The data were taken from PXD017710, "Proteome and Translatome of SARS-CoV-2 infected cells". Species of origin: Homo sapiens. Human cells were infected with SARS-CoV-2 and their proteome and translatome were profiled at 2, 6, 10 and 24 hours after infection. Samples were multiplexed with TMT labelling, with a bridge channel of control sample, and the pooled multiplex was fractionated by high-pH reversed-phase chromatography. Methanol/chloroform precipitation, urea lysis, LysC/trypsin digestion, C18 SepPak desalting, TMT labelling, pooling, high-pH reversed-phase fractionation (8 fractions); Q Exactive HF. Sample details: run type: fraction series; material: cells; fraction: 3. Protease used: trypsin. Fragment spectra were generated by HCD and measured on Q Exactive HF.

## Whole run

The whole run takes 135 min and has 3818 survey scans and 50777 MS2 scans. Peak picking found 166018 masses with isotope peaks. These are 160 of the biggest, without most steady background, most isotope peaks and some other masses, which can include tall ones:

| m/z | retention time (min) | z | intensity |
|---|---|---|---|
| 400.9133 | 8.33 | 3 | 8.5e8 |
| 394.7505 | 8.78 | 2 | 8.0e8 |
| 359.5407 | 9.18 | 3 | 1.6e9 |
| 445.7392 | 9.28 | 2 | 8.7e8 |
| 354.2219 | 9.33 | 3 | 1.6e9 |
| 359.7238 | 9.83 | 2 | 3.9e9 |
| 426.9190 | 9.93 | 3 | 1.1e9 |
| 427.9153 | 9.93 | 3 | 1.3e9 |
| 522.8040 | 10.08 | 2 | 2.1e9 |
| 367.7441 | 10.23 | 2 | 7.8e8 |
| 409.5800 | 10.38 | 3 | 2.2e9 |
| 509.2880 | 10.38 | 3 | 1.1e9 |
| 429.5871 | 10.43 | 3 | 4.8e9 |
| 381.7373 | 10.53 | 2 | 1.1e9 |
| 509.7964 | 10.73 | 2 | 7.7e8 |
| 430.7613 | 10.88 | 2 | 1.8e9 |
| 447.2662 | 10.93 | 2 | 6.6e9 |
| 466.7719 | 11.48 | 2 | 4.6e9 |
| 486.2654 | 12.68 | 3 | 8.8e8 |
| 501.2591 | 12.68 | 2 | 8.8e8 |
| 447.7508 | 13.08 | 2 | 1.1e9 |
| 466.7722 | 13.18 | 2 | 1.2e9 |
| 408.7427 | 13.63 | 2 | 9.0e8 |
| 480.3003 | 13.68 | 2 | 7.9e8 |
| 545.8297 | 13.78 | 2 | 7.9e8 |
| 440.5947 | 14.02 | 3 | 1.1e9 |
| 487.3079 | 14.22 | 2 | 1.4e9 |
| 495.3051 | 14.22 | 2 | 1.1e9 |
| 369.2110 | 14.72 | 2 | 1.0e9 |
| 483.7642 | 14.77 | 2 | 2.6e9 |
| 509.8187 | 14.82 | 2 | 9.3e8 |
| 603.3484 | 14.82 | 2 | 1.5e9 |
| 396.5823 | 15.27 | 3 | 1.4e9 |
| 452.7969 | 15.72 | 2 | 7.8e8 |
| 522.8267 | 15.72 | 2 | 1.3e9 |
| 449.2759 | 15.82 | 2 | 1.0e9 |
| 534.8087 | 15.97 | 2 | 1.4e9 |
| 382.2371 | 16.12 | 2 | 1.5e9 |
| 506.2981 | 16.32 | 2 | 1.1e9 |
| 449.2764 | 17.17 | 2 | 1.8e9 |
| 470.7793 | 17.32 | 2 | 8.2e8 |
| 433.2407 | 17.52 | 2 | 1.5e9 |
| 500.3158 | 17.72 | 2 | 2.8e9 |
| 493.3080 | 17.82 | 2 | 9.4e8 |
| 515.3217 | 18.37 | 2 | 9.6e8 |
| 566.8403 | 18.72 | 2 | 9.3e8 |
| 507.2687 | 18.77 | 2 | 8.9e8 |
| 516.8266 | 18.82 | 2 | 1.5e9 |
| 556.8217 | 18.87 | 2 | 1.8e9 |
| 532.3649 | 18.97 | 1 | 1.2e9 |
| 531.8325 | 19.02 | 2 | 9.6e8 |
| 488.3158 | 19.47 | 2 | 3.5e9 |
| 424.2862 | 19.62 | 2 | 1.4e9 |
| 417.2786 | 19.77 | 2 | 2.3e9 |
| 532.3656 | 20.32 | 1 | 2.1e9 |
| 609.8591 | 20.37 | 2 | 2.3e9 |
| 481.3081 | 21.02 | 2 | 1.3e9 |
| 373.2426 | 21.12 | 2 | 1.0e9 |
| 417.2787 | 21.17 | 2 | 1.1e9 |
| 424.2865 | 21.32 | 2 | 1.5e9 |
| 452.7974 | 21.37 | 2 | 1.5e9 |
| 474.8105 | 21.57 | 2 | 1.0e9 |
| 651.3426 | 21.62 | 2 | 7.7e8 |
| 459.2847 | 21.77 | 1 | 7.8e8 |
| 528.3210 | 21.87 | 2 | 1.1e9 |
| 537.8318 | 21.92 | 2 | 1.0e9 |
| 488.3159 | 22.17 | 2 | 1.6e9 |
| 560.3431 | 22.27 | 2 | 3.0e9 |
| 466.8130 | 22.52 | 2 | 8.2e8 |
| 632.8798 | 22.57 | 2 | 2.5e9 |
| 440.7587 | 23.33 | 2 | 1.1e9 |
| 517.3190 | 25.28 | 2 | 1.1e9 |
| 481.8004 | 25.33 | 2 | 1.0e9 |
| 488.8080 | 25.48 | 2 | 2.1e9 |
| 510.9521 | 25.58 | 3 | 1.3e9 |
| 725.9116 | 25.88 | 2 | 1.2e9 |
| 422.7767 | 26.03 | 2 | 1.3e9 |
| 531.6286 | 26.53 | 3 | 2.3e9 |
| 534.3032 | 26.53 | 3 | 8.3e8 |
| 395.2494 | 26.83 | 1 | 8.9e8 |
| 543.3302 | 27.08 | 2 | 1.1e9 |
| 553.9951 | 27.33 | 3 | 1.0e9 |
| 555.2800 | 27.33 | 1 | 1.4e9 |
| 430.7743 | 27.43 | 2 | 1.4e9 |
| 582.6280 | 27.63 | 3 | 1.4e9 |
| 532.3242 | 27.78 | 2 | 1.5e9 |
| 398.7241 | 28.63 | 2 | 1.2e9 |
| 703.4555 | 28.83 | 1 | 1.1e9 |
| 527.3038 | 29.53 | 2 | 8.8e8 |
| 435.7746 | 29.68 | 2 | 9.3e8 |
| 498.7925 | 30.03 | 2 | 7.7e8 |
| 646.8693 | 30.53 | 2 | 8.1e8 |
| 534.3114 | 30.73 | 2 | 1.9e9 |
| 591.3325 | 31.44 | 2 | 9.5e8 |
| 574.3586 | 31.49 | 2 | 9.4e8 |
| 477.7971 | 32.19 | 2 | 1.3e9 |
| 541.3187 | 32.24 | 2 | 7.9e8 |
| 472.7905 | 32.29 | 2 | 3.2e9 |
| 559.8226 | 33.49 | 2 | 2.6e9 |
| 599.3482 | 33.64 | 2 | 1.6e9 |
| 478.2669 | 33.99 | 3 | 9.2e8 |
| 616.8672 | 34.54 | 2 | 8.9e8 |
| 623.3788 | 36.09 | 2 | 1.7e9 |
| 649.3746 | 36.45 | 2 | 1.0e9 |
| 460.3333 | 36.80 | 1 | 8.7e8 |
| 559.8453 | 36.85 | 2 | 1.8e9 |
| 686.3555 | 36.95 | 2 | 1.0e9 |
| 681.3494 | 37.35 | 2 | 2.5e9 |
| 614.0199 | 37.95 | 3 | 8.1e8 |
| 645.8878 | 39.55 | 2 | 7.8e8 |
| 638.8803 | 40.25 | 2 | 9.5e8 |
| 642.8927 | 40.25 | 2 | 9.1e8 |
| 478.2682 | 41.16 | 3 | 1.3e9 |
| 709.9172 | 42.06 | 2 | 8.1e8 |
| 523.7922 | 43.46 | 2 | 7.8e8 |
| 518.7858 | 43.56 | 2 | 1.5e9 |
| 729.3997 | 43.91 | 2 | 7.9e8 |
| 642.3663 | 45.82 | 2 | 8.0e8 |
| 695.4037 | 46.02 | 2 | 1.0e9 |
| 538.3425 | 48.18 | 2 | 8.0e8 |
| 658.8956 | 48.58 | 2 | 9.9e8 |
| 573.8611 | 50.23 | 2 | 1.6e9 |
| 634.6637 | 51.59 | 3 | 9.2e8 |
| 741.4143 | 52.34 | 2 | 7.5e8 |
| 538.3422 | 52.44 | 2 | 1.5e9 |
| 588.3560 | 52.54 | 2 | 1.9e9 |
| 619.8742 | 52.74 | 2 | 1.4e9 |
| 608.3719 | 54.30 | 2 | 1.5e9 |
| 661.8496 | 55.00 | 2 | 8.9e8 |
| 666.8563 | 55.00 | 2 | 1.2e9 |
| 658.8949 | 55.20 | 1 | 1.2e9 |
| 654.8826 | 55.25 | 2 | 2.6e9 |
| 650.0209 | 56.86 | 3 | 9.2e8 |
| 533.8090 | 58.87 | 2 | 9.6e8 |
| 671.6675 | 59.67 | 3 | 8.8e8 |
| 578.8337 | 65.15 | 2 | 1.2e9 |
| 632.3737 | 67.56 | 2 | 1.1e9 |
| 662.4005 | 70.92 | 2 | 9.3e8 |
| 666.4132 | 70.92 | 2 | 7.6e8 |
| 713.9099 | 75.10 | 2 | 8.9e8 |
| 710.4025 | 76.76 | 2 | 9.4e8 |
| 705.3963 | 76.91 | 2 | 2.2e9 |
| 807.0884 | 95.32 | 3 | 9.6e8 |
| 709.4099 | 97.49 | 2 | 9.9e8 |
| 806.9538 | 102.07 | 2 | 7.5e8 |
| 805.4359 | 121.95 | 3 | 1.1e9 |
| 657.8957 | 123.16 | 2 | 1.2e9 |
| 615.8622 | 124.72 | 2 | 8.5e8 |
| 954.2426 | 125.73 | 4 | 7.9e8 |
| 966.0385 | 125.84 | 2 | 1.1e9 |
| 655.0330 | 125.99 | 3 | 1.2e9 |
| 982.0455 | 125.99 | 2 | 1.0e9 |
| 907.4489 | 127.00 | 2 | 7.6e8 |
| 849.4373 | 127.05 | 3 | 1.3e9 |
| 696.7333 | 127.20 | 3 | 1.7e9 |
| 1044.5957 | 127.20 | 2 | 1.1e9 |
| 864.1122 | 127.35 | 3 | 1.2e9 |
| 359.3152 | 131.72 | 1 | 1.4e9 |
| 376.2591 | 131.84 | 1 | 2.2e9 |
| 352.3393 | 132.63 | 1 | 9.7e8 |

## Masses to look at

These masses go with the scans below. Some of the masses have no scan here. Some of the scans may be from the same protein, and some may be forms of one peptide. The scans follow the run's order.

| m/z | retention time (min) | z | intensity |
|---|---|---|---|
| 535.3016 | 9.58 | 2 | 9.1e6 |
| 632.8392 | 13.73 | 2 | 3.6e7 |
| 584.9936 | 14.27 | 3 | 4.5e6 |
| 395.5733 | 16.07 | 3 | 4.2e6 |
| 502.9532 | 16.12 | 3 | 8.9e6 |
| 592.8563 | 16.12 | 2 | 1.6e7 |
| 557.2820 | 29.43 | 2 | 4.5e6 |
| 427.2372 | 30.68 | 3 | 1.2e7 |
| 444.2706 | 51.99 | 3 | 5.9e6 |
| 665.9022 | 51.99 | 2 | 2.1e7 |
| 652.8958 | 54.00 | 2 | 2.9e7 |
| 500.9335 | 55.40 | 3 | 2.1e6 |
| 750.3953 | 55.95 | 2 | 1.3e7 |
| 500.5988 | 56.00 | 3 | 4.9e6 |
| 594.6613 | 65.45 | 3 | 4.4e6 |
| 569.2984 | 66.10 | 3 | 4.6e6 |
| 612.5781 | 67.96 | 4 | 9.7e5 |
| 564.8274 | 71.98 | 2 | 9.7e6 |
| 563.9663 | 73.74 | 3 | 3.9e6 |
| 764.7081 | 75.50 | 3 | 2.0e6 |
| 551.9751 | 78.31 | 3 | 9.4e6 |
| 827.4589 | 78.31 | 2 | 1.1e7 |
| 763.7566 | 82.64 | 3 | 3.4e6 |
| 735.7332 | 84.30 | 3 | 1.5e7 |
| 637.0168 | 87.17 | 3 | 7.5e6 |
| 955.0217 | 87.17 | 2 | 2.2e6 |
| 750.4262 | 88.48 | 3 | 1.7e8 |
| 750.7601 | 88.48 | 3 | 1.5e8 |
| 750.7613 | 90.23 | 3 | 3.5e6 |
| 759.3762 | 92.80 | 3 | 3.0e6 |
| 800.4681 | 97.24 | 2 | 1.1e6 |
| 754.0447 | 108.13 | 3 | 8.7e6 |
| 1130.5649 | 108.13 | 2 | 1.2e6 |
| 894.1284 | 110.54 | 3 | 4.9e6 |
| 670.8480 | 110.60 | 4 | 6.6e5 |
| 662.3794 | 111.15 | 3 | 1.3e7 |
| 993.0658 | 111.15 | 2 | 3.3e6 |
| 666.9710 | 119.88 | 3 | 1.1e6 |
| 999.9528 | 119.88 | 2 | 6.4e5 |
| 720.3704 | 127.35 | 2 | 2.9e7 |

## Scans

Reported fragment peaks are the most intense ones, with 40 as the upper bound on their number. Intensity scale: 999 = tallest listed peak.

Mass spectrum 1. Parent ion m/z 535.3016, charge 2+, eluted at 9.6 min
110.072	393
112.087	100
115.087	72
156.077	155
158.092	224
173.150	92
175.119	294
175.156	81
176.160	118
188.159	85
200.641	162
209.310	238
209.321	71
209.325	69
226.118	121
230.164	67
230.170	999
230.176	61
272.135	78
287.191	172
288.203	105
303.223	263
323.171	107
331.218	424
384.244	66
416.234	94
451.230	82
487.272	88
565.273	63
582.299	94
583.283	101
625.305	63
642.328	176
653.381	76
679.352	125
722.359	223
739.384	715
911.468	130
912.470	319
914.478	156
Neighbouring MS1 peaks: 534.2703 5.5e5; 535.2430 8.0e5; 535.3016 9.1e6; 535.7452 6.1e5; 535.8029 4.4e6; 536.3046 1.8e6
Matched peaks:
175.119 y1
642.328 y6
739.384 y7
331.218 b1
653.381 b4
158.092 y1-NH3
272.135 y3-NH3
625.305 y6-NH3
722.359 y7-NH3
303.223 a1
323.171 internal-PPQ
451.230 internal-PPQQ
565.273 internal-PPQQGG
112.087 immonium R-NH3
230.170 intact tag
First choice: (+229.16)-TPPQQGGR
Assignment confidence: 98%
Could also be: none close

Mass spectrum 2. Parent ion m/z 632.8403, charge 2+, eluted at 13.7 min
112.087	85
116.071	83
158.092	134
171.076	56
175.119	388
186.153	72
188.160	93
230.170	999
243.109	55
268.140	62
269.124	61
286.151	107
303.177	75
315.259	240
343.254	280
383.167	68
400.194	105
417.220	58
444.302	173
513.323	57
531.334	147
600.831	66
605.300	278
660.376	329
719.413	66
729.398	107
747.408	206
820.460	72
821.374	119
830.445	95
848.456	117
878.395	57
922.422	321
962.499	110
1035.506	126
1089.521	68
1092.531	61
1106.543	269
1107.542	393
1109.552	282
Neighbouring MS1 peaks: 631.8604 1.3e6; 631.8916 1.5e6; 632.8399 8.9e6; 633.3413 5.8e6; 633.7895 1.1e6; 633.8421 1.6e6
Matched peaks:
175.119 y1
303.177 y2
417.220 y3
605.300 y5
821.374 y7
922.422 y8
343.254 b1
444.302 b2
531.334 b3
660.376 b4
747.408 b5
848.456 b6
962.499 b7
158.092 y1-NH3
286.151 y2-NH3
400.194 y3-NH3
513.323 b3-H2O
729.398 b5-H2O
830.445 b6-H2O
315.259 a1
719.413 a5
820.460 a6
243.109 internal-NQ
112.087 immonium R-NH3
230.170 intact tag
First choice: (+229.16)-LTSESTNQR
Assignment confidence: 99%
Could also be: none close

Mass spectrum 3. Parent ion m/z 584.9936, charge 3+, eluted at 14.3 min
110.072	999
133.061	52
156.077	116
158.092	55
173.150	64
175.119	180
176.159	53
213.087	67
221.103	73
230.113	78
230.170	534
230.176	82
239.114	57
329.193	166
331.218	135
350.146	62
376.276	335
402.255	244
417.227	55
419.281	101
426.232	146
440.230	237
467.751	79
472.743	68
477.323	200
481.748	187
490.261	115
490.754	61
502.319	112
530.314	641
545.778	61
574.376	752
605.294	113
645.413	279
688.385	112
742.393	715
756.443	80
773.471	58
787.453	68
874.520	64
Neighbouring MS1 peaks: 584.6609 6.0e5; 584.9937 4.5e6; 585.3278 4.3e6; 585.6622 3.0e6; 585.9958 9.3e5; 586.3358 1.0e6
Matched peaks:
376.276 y1
477.323 y2
574.376 y3
645.413 y4
773.471 y5
874.520 y6
331.218 b1
402.255 b2
530.314 b3
742.393 b5
440.230 b6²⁺
490.754 b7²⁺
756.443 y5-NH3
481.748 b7-H2O²⁺
545.778 b8-H2O²⁺
502.319 a3
213.087 internal-PD
221.103 internal-HT-H2O
230.113 internal-TQ
239.114 internal-HT
350.146 internal-PDH
110.072 immonium H
230.170 intact tag
First choice: (+229.16)-TAQPDHTQAPTK(+229.16)
Assignment confidence: 99%
Could also be: none close

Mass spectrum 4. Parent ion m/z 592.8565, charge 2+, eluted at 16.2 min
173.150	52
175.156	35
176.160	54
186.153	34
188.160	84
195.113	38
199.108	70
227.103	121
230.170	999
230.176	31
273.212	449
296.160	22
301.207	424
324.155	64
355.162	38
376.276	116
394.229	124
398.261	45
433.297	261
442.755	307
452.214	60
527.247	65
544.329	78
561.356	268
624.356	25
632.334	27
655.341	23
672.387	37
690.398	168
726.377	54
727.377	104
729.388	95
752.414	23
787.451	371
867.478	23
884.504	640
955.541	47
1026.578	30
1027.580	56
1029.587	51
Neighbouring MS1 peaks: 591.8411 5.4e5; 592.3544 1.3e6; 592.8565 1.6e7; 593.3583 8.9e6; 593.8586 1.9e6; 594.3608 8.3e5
Matched peaks:
376.276 y1
433.297 y2
561.356 y3
690.398 y4
787.451 y5
394.229 y5²⁺
884.504 y6
442.755 y6²⁺
301.207 b1
398.261 b2
624.356 b4
752.414 b5
544.329 y3-NH3
672.387 y4-H2O
867.478 y6-NH3
273.212 a1
195.113 internal-PP
199.108 internal-PE-CO
227.103 internal-PE
324.155 internal-PPE
355.162 internal-PEQ
452.214 internal-PPEQ
230.170 intact tag
First choice: (+229.16)-APPEQGK(+229.16)
Assignment confidence: 99%
Could also be: none close

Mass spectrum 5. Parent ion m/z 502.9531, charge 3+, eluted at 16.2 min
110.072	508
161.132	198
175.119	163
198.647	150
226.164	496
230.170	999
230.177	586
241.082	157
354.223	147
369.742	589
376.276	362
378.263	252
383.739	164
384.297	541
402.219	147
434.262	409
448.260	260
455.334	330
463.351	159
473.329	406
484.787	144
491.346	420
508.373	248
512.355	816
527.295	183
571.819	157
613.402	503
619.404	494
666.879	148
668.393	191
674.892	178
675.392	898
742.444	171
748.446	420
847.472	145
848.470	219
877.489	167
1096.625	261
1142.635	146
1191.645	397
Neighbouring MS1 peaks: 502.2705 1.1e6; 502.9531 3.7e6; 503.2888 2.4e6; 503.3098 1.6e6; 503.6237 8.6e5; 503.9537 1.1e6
Matched peaks: -
First choice: not identified

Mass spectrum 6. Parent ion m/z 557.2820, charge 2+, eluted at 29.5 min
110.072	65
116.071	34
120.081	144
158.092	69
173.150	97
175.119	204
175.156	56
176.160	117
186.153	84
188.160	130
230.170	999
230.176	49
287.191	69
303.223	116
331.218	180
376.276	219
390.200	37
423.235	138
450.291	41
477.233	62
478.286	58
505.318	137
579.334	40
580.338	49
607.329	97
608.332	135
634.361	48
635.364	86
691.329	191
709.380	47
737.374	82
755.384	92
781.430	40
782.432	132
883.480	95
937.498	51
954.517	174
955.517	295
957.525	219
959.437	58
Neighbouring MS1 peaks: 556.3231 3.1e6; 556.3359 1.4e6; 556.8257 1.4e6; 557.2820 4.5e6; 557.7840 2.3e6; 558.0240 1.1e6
Matched peaks:
175.119 y1
423.235 y3
390.200 b1
477.233 b2
691.329 b4
158.092 y1-NH3
120.081 immonium F
230.170 intact tag
First choice: (+229.16)-C(+57.02)SVDFTR
Assignment confidence: 95%
Could also be: none close

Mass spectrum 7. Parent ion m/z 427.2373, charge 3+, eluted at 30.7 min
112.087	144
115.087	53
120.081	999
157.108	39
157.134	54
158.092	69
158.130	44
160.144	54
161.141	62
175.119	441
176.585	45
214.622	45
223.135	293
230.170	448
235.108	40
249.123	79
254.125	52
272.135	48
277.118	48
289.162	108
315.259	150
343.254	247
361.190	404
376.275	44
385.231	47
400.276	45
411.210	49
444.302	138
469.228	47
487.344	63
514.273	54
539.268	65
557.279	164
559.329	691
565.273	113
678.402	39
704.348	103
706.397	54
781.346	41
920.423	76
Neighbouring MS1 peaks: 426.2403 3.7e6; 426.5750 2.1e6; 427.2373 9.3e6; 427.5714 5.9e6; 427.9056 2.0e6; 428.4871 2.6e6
Matched peaks:
175.119 y1
223.135 y3²⁺
361.190 y5²⁺
469.228 y7²⁺
343.254 b1
444.302 b2
559.329 b3
706.397 b4
157.108 y1-H2O
158.092 y1-NH3
214.622 y3-NH3²⁺
557.279 y4-NH3
704.348 y5-NH3
920.423 y7-NH3
315.259 a1
678.402 a4
249.123 internal-FE-CO
277.118 internal-FE
112.087 immonium R-NH3
120.081 immonium F
230.170 intact tag
First choice: (+229.16)-ITDFENRR
Assignment confidence: 99%
Could also be: none close

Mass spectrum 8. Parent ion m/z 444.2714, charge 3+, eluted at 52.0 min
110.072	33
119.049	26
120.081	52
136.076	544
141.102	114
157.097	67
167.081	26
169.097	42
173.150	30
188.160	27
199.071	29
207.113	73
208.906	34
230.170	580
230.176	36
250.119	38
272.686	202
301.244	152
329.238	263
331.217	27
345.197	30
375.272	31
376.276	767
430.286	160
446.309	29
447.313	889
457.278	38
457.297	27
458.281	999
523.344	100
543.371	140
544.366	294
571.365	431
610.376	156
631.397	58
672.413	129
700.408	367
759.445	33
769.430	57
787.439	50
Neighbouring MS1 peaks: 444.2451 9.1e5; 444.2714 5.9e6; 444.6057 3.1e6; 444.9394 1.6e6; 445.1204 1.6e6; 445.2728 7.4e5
Matched peaks:
376.276 y1
447.313 y2
544.366 y3
272.686 y3²⁺
631.397 y4
329.238 b1
458.281 b2
571.365 b3
700.408 b4
787.439 b5
769.430 b5-H2O
301.244 a1
430.286 a2
543.371 a3
672.413 a4
759.445 a5
141.102 internal-PA-CO
169.097 internal-PA
230.170 intact tag
First choice: (+229.16)-VELESPAK(+229.16)
Assignment confidence: 99%
Could also be: none close

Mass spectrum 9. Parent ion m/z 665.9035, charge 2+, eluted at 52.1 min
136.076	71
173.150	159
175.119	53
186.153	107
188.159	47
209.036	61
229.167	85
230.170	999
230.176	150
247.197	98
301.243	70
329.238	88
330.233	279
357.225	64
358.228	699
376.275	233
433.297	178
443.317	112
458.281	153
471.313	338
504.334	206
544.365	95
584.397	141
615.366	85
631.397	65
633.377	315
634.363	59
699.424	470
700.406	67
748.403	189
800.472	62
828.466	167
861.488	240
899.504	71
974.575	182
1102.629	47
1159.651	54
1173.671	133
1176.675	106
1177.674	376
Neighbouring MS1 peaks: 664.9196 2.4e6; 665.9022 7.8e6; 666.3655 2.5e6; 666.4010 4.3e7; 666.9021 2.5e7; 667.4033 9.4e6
The same neutral mass as scan 8, in a different charge state and at about the same time. The peaks in common include that scan's b1, b2, b4, y1, y3 and y4.
Matched peaks:
376.275 y1
544.365 y3
631.397 y4
329.238 b1
458.281 b2
700.406 b4
301.243 a1
230.170 intact tag
First choice: (+229.16)-VELESPAK(+229.16)
Assignment confidence: 90%
Could also be: none close

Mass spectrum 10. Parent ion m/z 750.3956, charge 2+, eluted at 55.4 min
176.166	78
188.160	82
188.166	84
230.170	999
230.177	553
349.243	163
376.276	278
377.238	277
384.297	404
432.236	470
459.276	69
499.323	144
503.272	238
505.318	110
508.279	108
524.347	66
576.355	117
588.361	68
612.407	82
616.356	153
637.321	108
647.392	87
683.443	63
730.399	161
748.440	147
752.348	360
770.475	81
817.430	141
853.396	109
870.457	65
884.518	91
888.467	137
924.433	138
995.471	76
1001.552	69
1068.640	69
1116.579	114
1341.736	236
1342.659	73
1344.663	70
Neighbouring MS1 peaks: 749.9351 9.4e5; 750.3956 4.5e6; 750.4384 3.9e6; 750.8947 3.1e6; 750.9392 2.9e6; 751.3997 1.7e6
Matched peaks:
376.276 y1
505.318 y2
576.355 y3
647.392 y4
748.440 y5
432.236 y6²⁺
377.238 b1
508.279 b2
637.321 b3
752.348 b4
853.396 b5
924.433 b6
995.471 b7
349.243 a1
230.170 intact tag
First choice: (+229.16)-FMEDTAAEK(+229.16)
Assignment confidence: 99%
Could also be: none close

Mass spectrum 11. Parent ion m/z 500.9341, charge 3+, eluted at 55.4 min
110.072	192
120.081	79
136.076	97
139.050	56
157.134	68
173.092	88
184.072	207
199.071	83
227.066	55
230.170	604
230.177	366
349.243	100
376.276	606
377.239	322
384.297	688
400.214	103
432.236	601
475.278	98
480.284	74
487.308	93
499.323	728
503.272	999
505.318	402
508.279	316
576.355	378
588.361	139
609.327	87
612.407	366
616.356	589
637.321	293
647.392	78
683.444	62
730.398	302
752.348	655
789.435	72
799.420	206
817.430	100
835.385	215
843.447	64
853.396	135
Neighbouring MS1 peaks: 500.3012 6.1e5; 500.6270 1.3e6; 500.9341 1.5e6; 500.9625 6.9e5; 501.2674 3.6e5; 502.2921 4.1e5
Matched peaks:
376.276 y1
505.318 y2
576.355 y3
647.392 y4
432.236 y6²⁺
377.239 b1
508.279 b2
637.321 b3
752.348 b4
853.396 b5
487.308 y2-H2O
835.385 b5-H2O
349.243 a1
480.284 a2
609.327 a3
173.092 internal-TA
120.081 immonium F
230.170 intact tag
First choice: (+229.16)-FMEDTAAEK(+229.16) picked at isotope +1
Assignment confidence: 99%
Could also be: none close

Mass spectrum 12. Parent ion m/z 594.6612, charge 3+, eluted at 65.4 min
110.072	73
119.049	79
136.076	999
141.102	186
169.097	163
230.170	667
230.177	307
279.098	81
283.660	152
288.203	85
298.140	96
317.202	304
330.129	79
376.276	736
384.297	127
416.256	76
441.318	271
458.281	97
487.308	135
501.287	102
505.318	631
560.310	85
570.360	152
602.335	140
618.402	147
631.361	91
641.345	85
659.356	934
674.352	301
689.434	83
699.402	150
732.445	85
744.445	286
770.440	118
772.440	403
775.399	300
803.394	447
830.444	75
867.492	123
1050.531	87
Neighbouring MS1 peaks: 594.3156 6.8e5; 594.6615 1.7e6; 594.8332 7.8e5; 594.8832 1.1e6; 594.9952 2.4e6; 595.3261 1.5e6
Matched peaks:
376.276 y1
505.318 y2
618.402 y3
732.445 y4
641.345 y9²⁺
317.202 b1
501.287 b3
602.335 b4
659.356 b5
772.440 b6
1050.531 b8
487.308 y2-H2O
830.444 y5-NH3
631.361 a5
744.445 a6
279.098 internal-YD
136.076 immonium Y
230.170 intact tag
First choice: (+229.16)-SPSTGLYDNLEK(+229.16)
Assignment confidence: 99%
Could also be: none close

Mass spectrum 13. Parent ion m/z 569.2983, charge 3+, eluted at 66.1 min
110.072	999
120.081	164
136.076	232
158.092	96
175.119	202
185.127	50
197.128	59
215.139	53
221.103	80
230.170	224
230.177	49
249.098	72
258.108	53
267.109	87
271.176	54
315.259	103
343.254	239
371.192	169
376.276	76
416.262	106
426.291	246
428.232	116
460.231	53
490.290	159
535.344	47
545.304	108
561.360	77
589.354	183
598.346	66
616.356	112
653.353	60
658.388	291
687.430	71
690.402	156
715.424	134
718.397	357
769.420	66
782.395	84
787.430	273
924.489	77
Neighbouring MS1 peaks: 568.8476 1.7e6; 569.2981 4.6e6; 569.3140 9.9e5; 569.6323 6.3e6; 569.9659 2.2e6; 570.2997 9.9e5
Matched peaks:
175.119 y1
416.262 y3
545.304 y4
658.388 y5
787.430 y6
924.489 y7
343.254 b1
490.290 b2
653.353 b3
782.395 b4
460.231 b5²⁺
158.092 y1-NH3
271.176 y2-NH3
769.420 y6-H2O
426.291 b2-CH4SO
589.354 b3-CH4SO
718.397 b4-CH4SO
315.259 a1
249.098 internal-EH-H2O
258.108 internal-EQ
267.109 internal-EH
371.192 internal-LEQ
110.072 immonium H
136.076 immonium Y
230.170 intact tag
First choice: (+229.16)-LM(+15.99)YEHELEQLR
Assignment confidence: 99%
Could also be: none close

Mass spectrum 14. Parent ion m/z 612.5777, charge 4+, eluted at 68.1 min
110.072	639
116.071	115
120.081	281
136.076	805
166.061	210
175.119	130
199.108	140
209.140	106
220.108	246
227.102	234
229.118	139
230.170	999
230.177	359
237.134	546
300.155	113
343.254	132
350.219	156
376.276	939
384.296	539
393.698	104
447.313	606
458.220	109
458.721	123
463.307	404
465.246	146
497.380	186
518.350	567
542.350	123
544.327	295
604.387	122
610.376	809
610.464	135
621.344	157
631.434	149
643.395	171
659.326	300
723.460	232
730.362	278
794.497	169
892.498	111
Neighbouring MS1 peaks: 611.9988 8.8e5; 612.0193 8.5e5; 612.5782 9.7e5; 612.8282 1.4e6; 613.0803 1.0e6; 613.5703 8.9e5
Matched peaks:
376.276 y1
447.313 y2
518.350 y3
631.434 y4
237.134 b2
350.219 b3
465.246 b4
209.140 a2
110.072 immonium H
136.076 immonium Y
230.170 intact tag
First choice: VHLDIQVGEHANNYPEIAAK(+229.16)
Assignment confidence: 90%
Could also be: none close

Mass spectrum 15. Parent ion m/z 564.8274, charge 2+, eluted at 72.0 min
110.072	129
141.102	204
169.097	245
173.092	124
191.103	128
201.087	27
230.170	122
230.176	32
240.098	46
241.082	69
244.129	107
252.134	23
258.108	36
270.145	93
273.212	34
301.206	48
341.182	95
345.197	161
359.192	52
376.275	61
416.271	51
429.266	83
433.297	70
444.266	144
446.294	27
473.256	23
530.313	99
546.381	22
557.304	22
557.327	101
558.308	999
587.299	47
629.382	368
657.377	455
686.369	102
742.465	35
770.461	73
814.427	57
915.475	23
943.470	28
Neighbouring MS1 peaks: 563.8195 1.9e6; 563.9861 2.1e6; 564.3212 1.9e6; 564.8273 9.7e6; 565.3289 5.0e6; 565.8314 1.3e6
Matched peaks:
191.103 y2
359.192 y4
345.197 b1
444.266 b2
558.308 b3
657.377 b4
770.461 b5
173.092 y2-H2O
244.129 y3-H2O
341.182 y4-H2O
416.271 a2
530.313 a3
629.382 a4
742.465 a5
141.102 internal-PA-CO
169.097 internal-PA
252.134 internal-PAT-H2O
270.145 internal-PAT
230.170 intact tag
First choice: (+229.16)-DVNVIPATA
Assignment confidence: 99%
Could also be: none close

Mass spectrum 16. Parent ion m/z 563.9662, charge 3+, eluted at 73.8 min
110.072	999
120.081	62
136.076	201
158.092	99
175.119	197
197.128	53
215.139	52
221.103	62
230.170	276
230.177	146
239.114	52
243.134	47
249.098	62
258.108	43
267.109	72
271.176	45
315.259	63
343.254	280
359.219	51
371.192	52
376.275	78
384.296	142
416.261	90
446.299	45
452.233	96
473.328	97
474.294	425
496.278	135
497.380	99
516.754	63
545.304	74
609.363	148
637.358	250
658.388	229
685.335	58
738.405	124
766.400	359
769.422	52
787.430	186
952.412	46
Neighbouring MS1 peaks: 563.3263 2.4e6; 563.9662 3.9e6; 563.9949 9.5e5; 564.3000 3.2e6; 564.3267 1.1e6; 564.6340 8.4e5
Compared with scan 13, the neutral mass is about 16.00 Da lighter. The peaks in common include that scan's b1, y1, y3, y4, y5 and y6. Shifted by that mass, divided by the ion's charge: that scan's b2 to 474.294, b3 to 637.358, b4 to 766.400, b5²⁺ to 452.233.
Matched peaks:
175.119 y1
416.261 y3
545.304 y4
658.388 y5
787.430 y6
343.254 b1
474.294 b2
637.358 b3
766.400 b4
452.233 b5²⁺
516.754 b6²⁺
158.092 y1-NH3
271.176 y2-NH3
769.422 y6-H2O
315.259 a1
446.299 a2
609.363 a3
738.405 a4
215.139 internal-EL-CO
239.114 internal-EH-CO
243.134 internal-EL
249.098 internal-EH-H2O
258.108 internal-EQ
267.109 internal-EH
371.192 internal-LEQ
110.072 immonium H
136.076 immonium Y
230.170 intact tag
First choice: (+229.16)-LMYEHELEQLR
Assignment confidence: 99%
Could also be: none close

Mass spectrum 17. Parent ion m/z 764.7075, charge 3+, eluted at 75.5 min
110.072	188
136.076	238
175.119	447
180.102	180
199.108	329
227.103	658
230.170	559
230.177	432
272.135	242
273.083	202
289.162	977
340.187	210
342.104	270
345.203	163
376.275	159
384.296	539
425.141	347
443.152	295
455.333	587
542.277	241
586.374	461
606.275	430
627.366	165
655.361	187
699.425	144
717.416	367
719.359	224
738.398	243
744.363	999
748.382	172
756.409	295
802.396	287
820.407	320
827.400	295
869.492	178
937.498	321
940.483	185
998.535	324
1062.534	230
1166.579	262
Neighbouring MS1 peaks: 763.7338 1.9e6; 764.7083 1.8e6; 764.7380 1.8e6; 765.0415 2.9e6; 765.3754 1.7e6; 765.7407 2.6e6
Matched peaks:
175.119 y1
289.162 y2
744.363 y7
606.275 b3
719.359 b4
820.407 b5
1062.534 b7
272.135 y2-NH3
827.400 y8-CH4SO
940.483 y9-CH4SO
1166.579 y11-CH4SO
542.277 b3-CH4SO
655.361 b4-CH4SO
756.409 b5-CH4SO
802.396 b5-H2O
869.492 b6-CH4SO
998.535 b7-CH4SO
340.187 internal-LEP
230.170 intact tag
First choice: (+229.16)-DM(+15.99)NLTLEPEIM(+15.99)PAATDNR
Assignment confidence: 90%
Could also be: none close

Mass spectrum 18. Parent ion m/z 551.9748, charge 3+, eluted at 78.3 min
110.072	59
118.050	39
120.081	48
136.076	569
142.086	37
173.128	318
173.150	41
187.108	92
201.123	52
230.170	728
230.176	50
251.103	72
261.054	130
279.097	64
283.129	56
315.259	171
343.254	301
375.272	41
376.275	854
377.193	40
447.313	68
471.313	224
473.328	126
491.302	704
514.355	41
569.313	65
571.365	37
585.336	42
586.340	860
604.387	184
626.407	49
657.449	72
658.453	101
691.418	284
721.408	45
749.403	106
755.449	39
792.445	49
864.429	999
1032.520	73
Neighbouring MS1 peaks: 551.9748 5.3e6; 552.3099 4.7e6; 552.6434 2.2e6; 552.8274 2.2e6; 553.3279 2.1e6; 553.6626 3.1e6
Matched peaks:
376.275 y1
491.302 y2
604.387 y3
691.418 y4
343.254 b1
471.313 b2
586.340 b3
749.403 b4
864.429 b5
569.313 b3-NH3
1032.520 b7-H2O
315.259 a1
721.408 a4
173.128 internal-SL-CO
187.108 internal-VS
201.123 internal-SL
251.103 internal-DY-CO
279.097 internal-DY
136.076 immonium Y
230.170 intact tag
First choice: (+229.16)-IQDYDVSLDK(+229.16)
Assignment confidence: 99%
Could also be: none close

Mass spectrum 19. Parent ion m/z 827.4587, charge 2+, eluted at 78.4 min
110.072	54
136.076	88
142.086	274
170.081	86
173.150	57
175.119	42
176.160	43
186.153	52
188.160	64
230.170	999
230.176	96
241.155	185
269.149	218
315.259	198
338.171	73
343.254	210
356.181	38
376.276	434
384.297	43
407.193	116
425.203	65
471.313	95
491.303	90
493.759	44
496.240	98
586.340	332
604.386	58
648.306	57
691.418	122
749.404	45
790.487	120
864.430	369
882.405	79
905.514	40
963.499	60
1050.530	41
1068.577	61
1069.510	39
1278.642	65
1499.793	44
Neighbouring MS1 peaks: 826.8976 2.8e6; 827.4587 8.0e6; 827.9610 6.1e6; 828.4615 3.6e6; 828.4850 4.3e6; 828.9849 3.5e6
Same neutral mass as scan 18, in a different charge state and at about the same time. The peaks in common include that scan's b2, b3, b4, b5, y1, y2, y3 and y4.
Matched peaks:
376.276 y1
491.303 y2
604.386 y3
691.418 y4
790.487 y5
905.514 y6
1068.577 y7
343.254 b1
471.313 b2
586.340 b3
749.404 b4
864.430 b5
963.499 b6
1050.530 b7
1278.642 b9
315.259 a1
136.076 immonium Y
230.170 intact tag
First choice: (+229.16)-IQDYDVSLDK(+229.16)
Assignment confidence: 99%
Could also be: none close

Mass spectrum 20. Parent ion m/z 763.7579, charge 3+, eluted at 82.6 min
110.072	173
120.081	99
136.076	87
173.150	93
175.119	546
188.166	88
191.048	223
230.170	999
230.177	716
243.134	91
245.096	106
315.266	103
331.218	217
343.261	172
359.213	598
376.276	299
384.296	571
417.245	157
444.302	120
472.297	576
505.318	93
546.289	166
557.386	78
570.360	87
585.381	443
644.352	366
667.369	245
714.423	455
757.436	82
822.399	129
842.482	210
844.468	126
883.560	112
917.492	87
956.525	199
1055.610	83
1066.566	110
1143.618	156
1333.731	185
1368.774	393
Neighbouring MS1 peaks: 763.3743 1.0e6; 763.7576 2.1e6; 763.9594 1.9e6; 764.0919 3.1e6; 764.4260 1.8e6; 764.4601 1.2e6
Matched peaks:
175.119 y1
417.245 y3
546.289 y4
822.399 y6
1333.731 y9
667.369 y9²⁺
644.352 y14³⁺
359.213 b1
472.297 b2
585.381 b3
714.423 b4
842.482 b5
956.525 b6
331.218 a1
444.302 a2
557.386 a3
243.134 internal-LE
917.492 internal-PGK(+229.16)FEE
120.081 immonium F
230.170 intact tag
First choice: (+229.16)-ELLEQNPGK(+229.16)FEELER
Assignment confidence: 99%
Could also be: none close

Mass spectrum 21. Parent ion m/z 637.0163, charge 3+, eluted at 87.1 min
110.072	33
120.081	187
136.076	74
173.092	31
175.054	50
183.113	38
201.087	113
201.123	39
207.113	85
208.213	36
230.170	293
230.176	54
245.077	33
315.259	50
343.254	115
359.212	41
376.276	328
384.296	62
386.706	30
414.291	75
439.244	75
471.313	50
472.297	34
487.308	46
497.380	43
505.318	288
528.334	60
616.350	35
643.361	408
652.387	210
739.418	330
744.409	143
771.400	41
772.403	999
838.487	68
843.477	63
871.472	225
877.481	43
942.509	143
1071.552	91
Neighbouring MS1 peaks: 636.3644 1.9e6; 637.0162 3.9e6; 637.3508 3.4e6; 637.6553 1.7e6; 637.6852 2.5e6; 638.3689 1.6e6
Matched peaks:
376.276 y1
505.318 y2
652.387 y3
739.418 y4
838.487 y5
343.254 b1
414.291 b2
471.313 b3
528.334 b4
643.361 b5
772.403 b6
871.472 b7
942.509 b8
1071.552 b9
487.308 y2-H2O
315.259 a1
744.409 a6
843.477 a7
173.092 internal-AE-CO
201.087 internal-AE
245.077 internal-DE
120.081 immonium F
230.170 intact tag
First choice: (+229.16)-IAGGDEVAEVSFEK(+229.16)
Assignment confidence: 99%
Could also be: none close

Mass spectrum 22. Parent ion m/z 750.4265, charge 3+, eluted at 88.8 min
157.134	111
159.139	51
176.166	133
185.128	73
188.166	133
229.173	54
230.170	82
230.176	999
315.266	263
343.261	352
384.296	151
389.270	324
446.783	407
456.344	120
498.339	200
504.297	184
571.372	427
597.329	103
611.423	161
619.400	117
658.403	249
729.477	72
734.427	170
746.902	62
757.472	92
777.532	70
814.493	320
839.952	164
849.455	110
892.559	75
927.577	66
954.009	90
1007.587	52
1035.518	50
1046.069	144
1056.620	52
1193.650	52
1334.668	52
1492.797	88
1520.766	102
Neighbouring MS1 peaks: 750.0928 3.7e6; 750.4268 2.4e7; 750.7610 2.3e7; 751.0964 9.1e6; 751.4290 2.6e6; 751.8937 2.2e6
Matched peaks: -
First choice: none found

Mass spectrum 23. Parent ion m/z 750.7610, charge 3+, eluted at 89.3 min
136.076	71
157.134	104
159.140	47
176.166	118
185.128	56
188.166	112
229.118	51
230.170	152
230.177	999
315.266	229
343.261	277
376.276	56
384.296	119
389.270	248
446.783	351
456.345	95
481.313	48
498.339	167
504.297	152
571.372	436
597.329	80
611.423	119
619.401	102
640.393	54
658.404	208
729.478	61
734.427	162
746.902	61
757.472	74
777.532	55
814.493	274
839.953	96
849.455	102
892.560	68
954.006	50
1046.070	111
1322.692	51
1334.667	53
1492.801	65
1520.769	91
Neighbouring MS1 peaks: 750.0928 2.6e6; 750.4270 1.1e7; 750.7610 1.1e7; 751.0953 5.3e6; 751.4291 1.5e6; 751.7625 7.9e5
Matched peaks: -
First choice: no peptide assigned

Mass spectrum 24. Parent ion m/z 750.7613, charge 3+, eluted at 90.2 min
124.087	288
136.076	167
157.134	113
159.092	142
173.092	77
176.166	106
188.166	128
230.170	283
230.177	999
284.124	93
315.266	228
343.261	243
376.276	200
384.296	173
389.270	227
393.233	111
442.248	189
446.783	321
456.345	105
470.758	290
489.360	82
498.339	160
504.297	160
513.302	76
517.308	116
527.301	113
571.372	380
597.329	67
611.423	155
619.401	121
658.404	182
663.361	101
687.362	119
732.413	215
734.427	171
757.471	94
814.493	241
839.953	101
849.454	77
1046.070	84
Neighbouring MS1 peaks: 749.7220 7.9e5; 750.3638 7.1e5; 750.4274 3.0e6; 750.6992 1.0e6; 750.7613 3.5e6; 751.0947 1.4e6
Matched peaks:
757.471 y6
446.783 b7²⁺
504.297 b8²⁺
597.329 b9²⁺
159.092 immonium W
230.170 intact tag
First choice: (+229.16)-RAAVPAPDWDALQLIVER picked at isotope +1
Assignment confidence: 45%
Could also be: none close

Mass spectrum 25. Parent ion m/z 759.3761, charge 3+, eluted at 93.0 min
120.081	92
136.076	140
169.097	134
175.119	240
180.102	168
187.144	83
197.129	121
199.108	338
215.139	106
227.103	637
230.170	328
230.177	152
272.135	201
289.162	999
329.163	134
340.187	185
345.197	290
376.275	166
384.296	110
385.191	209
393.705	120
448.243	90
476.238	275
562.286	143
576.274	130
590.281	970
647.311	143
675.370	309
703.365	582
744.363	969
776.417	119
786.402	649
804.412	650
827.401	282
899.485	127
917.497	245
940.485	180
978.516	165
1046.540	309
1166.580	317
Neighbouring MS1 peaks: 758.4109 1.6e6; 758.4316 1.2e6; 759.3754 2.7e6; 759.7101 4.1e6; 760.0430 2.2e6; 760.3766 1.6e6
Compared with scan 17, this peptide measures about 15.99 Da lighter. Shared peaks include scan 17's y1, y2 and y7. Moved by the same mass: scan 17's b3 to 590.281, b4 to 703.365, b5 to 804.412, b7 to 1046.540.
Matched peaks:
175.119 y1
289.162 y2
576.274 y5
647.311 y6
744.363 y7
345.197 b1
476.238 b2
590.281 b3
703.365 b4
804.412 b5
917.497 b6
1046.540 b7
272.135 y2-NH3
827.401 y8-CH4SO
940.485 y9-CH4SO
1166.580 y11-CH4SO
786.402 b5-H2O
899.485 b6-H2O
448.243 a2
562.286 a3
675.370 a4
776.417 a5
169.097 internal-PA
187.144 internal-LT-CO
197.129 internal-LT-H2O
199.108 internal-EP-CO
215.139 internal-LT
227.103 internal-EP
340.187 internal-LEP
230.170 intact tag
First choice: (+229.16)-DMNLTLEPEIM(+15.99)PAATDNR
Assignment confidence: 99%
Could also be: none close

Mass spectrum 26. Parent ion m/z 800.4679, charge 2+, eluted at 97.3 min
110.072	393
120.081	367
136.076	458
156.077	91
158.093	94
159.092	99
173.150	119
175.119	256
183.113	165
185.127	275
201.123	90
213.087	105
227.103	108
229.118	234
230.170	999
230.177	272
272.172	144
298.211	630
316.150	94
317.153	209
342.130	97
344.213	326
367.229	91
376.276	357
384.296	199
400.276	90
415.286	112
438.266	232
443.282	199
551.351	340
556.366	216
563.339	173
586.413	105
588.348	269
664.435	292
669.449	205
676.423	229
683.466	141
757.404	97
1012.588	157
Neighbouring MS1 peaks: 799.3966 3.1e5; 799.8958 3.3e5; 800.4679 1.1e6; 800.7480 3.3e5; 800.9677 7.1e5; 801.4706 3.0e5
Matched peaks:
175.119 y1
588.348 y6
344.213 b1
443.282 b2
556.366 b3
669.449 b4
1012.588 b7
158.093 y1-NH3
415.286 a2
230.170 intact tag
First choice: (+229.16)-NVLIVEDVVGTGR
Assignment confidence: 99%
Could also be: none close

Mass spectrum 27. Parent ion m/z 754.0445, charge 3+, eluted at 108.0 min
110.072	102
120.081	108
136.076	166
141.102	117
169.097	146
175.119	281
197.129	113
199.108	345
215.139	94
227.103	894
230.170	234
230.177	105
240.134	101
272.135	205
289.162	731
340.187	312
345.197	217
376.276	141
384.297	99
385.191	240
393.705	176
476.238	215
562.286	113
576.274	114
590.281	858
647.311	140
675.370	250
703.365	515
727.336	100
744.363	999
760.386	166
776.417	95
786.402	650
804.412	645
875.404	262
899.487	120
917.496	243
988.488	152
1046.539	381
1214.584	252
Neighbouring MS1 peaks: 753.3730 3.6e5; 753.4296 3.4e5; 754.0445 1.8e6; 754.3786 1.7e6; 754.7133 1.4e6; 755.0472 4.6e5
Compared with scan 25, this peptide measures about 15.99 Da lighter. Recurring here: scan 25's b5, b6, b7, y1, y2, y5, y6 and y7.
Matched peaks:
175.119 y1
289.162 y2
576.274 y5
647.311 y6
744.363 y7
875.404 y8
988.488 y9
1214.584 y11
345.197 b1
476.238 b2
590.281 b3
703.365 b4
804.412 b5
917.496 b6
1046.539 b7
272.135 y2-NH3
727.336 y7-NH3
786.402 b5-H2O
899.487 b6-H2O
562.286 a3
675.370 a4
776.417 a5
141.102 internal-PA-CO
169.097 internal-PA
197.129 internal-LT-H2O
199.108 internal-EP-CO
215.139 internal-LT
227.103 internal-EP
240.134 internal-PAA
340.187 internal-LEP
230.170 intact tag
First choice: (+229.16)-DMNLTLEPEIMPAATDNR
Assignment confidence: 99%
Could also be: none close

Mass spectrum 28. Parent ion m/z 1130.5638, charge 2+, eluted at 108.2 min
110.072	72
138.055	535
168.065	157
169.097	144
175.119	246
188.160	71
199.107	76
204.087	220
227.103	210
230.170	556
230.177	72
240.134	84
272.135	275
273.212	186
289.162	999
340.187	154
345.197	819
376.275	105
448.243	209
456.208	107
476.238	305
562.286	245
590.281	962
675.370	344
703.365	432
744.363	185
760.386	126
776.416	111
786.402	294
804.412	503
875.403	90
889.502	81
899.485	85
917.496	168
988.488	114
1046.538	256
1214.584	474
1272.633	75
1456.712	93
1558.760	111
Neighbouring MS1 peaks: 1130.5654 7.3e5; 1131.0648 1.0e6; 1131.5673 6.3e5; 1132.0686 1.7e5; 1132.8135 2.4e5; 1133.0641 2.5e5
Same neutral mass as scan 27, in a different charge state and at about the same time. The peaks in common include scan 27's b6, b7, y1, y2, y7, y8, y9 and y11.
Matched peaks:
175.119 y1
289.162 y2
744.363 y7
875.403 y8
988.488 y9
1214.584 y11
1456.712 y13
345.197 b1
476.238 b2
590.281 b3
703.365 b4
804.412 b5
917.496 b6
1046.538 b7
1272.633 b9
272.135 y2-NH3
786.402 b5-H2O
899.485 b6-H2O
448.243 a2
562.286 a3
675.370 a4
776.416 a5
889.502 a6
169.097 internal-PA
199.107 internal-EP-CO
227.103 internal-EP
240.134 internal-PAA
340.187 internal-LEP
456.208 internal-PAATD
230.170 intact tag
First choice: (+229.16)-DMNLTLEPEIMPAATDNR
Assignment confidence: 99%
Could also be: none close

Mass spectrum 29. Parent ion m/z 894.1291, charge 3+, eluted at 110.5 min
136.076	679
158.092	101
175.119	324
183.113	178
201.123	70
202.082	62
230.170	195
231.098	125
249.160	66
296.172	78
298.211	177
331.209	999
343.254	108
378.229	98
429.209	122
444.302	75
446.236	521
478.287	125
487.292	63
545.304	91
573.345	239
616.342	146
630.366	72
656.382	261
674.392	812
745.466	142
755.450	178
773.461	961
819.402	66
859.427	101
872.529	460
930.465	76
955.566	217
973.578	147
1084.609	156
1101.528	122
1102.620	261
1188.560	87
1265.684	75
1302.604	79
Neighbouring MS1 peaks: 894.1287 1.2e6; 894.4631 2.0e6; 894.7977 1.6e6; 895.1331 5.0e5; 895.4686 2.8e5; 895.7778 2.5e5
Matched peaks:
175.119 y1
331.209 y3
446.236 y4
545.304 y5
616.342 y6
859.427 y8
930.465 y9
1101.528 y11
1188.560 y12
1302.604 y13
343.254 b1
444.302 b2
573.345 b3
674.392 b4
773.461 b5
872.529 b6
973.578 b7
1102.620 b8
1265.684 b9
158.092 y1-NH3
429.209 y4-NH3
656.382 b4-H2O
755.450 b5-H2O
955.566 b7-H2O
1084.609 b8-H2O
745.466 a5
183.113 internal-TV-H2O
201.123 internal-TV
202.082 internal-NS
231.098 internal-TE
136.076 immonium Y
230.170 intact tag
First choice: (+229.16)-LTETVVTEYLNSGNANEAVN(+0.98)GVR
Assignment confidence: 99%
Could also be: none close

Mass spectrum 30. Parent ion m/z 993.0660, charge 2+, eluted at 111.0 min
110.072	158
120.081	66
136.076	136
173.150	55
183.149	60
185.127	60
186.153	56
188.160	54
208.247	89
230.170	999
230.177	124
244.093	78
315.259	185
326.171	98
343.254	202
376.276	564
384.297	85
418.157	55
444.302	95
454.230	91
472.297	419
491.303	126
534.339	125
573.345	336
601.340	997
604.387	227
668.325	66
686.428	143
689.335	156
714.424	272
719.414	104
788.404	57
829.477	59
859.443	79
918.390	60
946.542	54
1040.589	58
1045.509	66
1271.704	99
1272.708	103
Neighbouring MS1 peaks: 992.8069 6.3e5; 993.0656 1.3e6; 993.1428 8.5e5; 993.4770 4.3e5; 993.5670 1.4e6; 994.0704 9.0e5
Matched peaks:
376.276 y1
491.303 y2
604.387 y3
719.414 y4
946.542 y6
1271.704 y9
343.254 b1
472.297 b2
601.340 b3
714.424 b4
315.259 a1
444.302 a2
573.345 a3
686.428 a4
244.093 internal-DQ
326.171 internal-PLD
454.230 internal-PLDQ
668.325 internal-PLDQVD
230.170 intact tag
1272.708 y9 M+1
First choice: (+229.16)-IEEIPLDQVDIDK(+229.16)
Assignment confidence: 99%
Could also be: none close

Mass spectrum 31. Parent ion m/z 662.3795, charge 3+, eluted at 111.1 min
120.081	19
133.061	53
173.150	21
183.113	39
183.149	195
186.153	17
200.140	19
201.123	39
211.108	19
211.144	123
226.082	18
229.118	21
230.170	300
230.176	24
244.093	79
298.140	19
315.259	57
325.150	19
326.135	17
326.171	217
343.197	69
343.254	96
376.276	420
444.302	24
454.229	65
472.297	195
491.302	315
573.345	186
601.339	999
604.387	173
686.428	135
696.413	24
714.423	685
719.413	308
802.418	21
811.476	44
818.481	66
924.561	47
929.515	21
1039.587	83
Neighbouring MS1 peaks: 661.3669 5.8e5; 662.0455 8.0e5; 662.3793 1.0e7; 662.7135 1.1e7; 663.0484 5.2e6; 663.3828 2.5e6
Same neutral mass as scan 30, in a different charge state and at about the same time. Recurring here: that scan's b1, b2, b3, b4, y1, y2, y3 and y4.
Matched peaks:
376.276 y1
491.302 y2
604.387 y3
719.413 y4
818.481 y5
343.254 b1
472.297 b2
601.339 b3
714.423 b4
811.476 b5
924.561 b6
1039.587 b7
929.515 y6-NH3
696.413 b4-H2O
315.259 a1
444.302 a2
573.345 a3
686.428 a4
183.149 internal-IP-CO
201.123 internal-LD-CO
211.144 internal-IP
229.118 internal-LD
244.093 internal-DQ
326.171 internal-PLD
454.229 internal-PLDQ
230.170 intact tag
First choice: (+229.16)-IEEIPLDQVDIDK(+229.16)
Assignment confidence: 99%
Could also be: none close

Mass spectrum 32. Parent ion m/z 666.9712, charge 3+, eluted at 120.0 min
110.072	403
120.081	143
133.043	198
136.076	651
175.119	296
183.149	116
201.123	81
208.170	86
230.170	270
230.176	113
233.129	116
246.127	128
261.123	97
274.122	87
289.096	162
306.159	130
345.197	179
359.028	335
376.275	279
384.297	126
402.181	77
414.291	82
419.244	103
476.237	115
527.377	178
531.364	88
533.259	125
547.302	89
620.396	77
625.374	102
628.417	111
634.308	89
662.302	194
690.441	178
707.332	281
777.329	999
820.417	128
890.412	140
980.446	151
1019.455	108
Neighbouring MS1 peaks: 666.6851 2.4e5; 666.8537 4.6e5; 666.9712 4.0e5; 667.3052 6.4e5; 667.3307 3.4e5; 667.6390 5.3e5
Matched peaks:
175.119 y1
306.159 y2
419.244 y3
547.302 y4
707.332 y5
820.417 y6
980.446 y7
345.197 b1
476.237 b2
533.259 b3
662.302 b4
777.329 b5
890.412 b6
1019.455 b7
634.308 a4
246.127 internal-C(+57.02)L-CO
274.122 internal-C(+57.02)L
289.096 internal-C(+57.02)Q
402.181 internal-LC(+57.02)Q
133.043 immonium C(cam)
230.170 intact tag
First choice: (+229.16)-DMGEDLEC(+57.02)LC(+57.02)QIMR
Assignment confidence: 99%
Could also be: none close

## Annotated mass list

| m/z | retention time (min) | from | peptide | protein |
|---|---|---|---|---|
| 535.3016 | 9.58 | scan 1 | (+229.16)-TPPQQGGR | CCDC9 |
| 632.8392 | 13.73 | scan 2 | (+229.16)-LTSESTNQR | TMED4 |
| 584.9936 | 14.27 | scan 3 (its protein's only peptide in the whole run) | (+229.16)-TAQPDHTQAPTK(+229.16) | MBD1 (rests on one peptide) |
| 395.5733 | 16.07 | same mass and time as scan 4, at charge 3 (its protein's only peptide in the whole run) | (+229.16)-APPEQGK(+229.16) | SOAT1 (rests on one peptide) |
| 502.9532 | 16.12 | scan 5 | unassigned | - |
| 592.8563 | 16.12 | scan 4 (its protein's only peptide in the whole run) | (+229.16)-APPEQGK(+229.16) | SOAT1 (rests on one peptide) |
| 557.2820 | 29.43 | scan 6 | (+229.16)-C(+57.02)SVDFTR | LTA4H |
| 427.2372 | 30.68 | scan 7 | (+229.16)-ITDFENRR | USP7 |
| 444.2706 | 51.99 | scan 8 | (+229.16)-VELESPAK(+229.16) | FCGRT |
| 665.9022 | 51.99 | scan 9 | (+229.16)-VELESPAK(+229.16) | FCGRT |
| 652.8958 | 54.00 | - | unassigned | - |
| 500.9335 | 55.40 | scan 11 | (+229.16)-FMEDTAAEK(+229.16) picked at isotope +1 | ACY1 |
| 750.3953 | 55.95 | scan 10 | (+229.16)-FMEDTAAEK(+229.16) | ACY1 |
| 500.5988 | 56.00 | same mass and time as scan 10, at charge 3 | (+229.16)-FMEDTAAEK(+229.16) | ACY1 |
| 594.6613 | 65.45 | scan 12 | (+229.16)-SPSTGLYDNLEK(+229.16) | SIRT2 |
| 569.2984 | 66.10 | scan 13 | (+229.16)-LM(+15.99)YEHELEQLR | KIF13B |
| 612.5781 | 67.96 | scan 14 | VHLDIQVGEHANNYPEIAAK(+229.16) | TMED4 |
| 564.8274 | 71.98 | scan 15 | (+229.16)-DVNVIPATA | FCGRT |
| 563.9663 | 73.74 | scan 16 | (+229.16)-LMYEHELEQLR | KIF13B |
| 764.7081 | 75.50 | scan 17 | (+229.16)-DM(+15.99)NLTLEPEIM(+15.99)PAATDNR | ACY1 |
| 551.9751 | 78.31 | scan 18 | (+229.16)-IQDYDVSLDK(+229.16) | USP7 |
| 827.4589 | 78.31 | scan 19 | (+229.16)-IQDYDVSLDK(+229.16) | USP7 |
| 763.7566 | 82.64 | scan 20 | (+229.16)-ELLEQNPGK(+229.16)FEELER | TBC1D10B |
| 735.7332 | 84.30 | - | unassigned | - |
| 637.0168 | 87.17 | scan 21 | (+229.16)-IAGGDEVAEVSFEK(+229.16) | KIF13B |
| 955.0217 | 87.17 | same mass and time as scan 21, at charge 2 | (+229.16)-IAGGDEVAEVSFEK(+229.16) | KIF13B |
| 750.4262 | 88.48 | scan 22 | unassigned | - |
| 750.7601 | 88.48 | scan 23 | unassigned | - |
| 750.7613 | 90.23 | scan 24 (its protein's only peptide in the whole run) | (+229.16)-RAAVPAPDWDALQLIVER picked at isotope +1 (only a guess) | TMDD1, if the peptide is right (rests on one peptide) |
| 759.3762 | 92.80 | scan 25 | (+229.16)-DMNLTLEPEIM(+15.99)PAATDNR | ACY1 |
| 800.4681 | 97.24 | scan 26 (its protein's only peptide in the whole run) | (+229.16)-NVLIVEDVVGTGR | PRTFDC1 (rests on one peptide) |
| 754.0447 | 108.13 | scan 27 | (+229.16)-DMNLTLEPEIMPAATDNR | ACY1 |
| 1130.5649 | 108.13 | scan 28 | (+229.16)-DMNLTLEPEIMPAATDNR | ACY1 |
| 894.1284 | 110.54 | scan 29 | (+229.16)-LTETVVTEYLNSGNANEAVN(+0.98)GVR | EIF4G2 |
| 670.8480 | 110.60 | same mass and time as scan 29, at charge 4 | (+229.16)-LTETVVTEYLNSGNANEAVN(+0.98)GVR | EIF4G2 |
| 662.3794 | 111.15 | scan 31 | (+229.16)-IEEIPLDQVDIDK(+229.16) | USP7 |
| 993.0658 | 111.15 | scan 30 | (+229.16)-IEEIPLDQVDIDK(+229.16) | USP7 |
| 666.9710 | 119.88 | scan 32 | (+229.16)-DMGEDLEC(+57.02)LC(+57.02)QIMR | EIF4G2 |
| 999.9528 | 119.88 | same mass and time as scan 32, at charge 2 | (+229.16)-DMGEDLEC(+57.02)LC(+57.02)QIMR | EIF4G2 |
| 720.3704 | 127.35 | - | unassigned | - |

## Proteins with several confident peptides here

- Scans 2 and 14: 2 peptides of Transmembrane emp24 domain-containing protein 4 (TMED4, Q7Z7H5). These scans cover residues 131-150 and 186-194 of its 227 residues.
- Scans 7, 18, 19, 30 and 31: 3 peptides of Ubiquitin carboxyl-terminal hydrolase 7 (USP7, Q93009). These scans cover residues 746-755, 885-892 and 972-984 of its 1102 residues.
- Scans 8, 9 and 15: 2 peptides of IgG receptor FcRn large subunit p51 (FCGRT, P55899). These scans cover residues 288-295 and 357-365 of its 365 residues.
- Scans 10, 11, 17, 25, 27 and 28: 2 peptides of Aminoacylase-1 (ACY1, Q03154). These scans cover residues 210-218 and 333-350 of its 408 residues.
- Scans 13, 16 and 21: 2 peptides of Kinesin-like protein KIF13B (KIF13B, Q9NQT8). These scans cover residues 631-641 and 848-861 of its 1826 residues.
- Scans 29 and 32: 2 peptides of Eukaryotic translation initiation factor 4 gamma 2 (EIF4G2, P78344). These scans cover residues 246-259 and 547-569 of its 907 residues.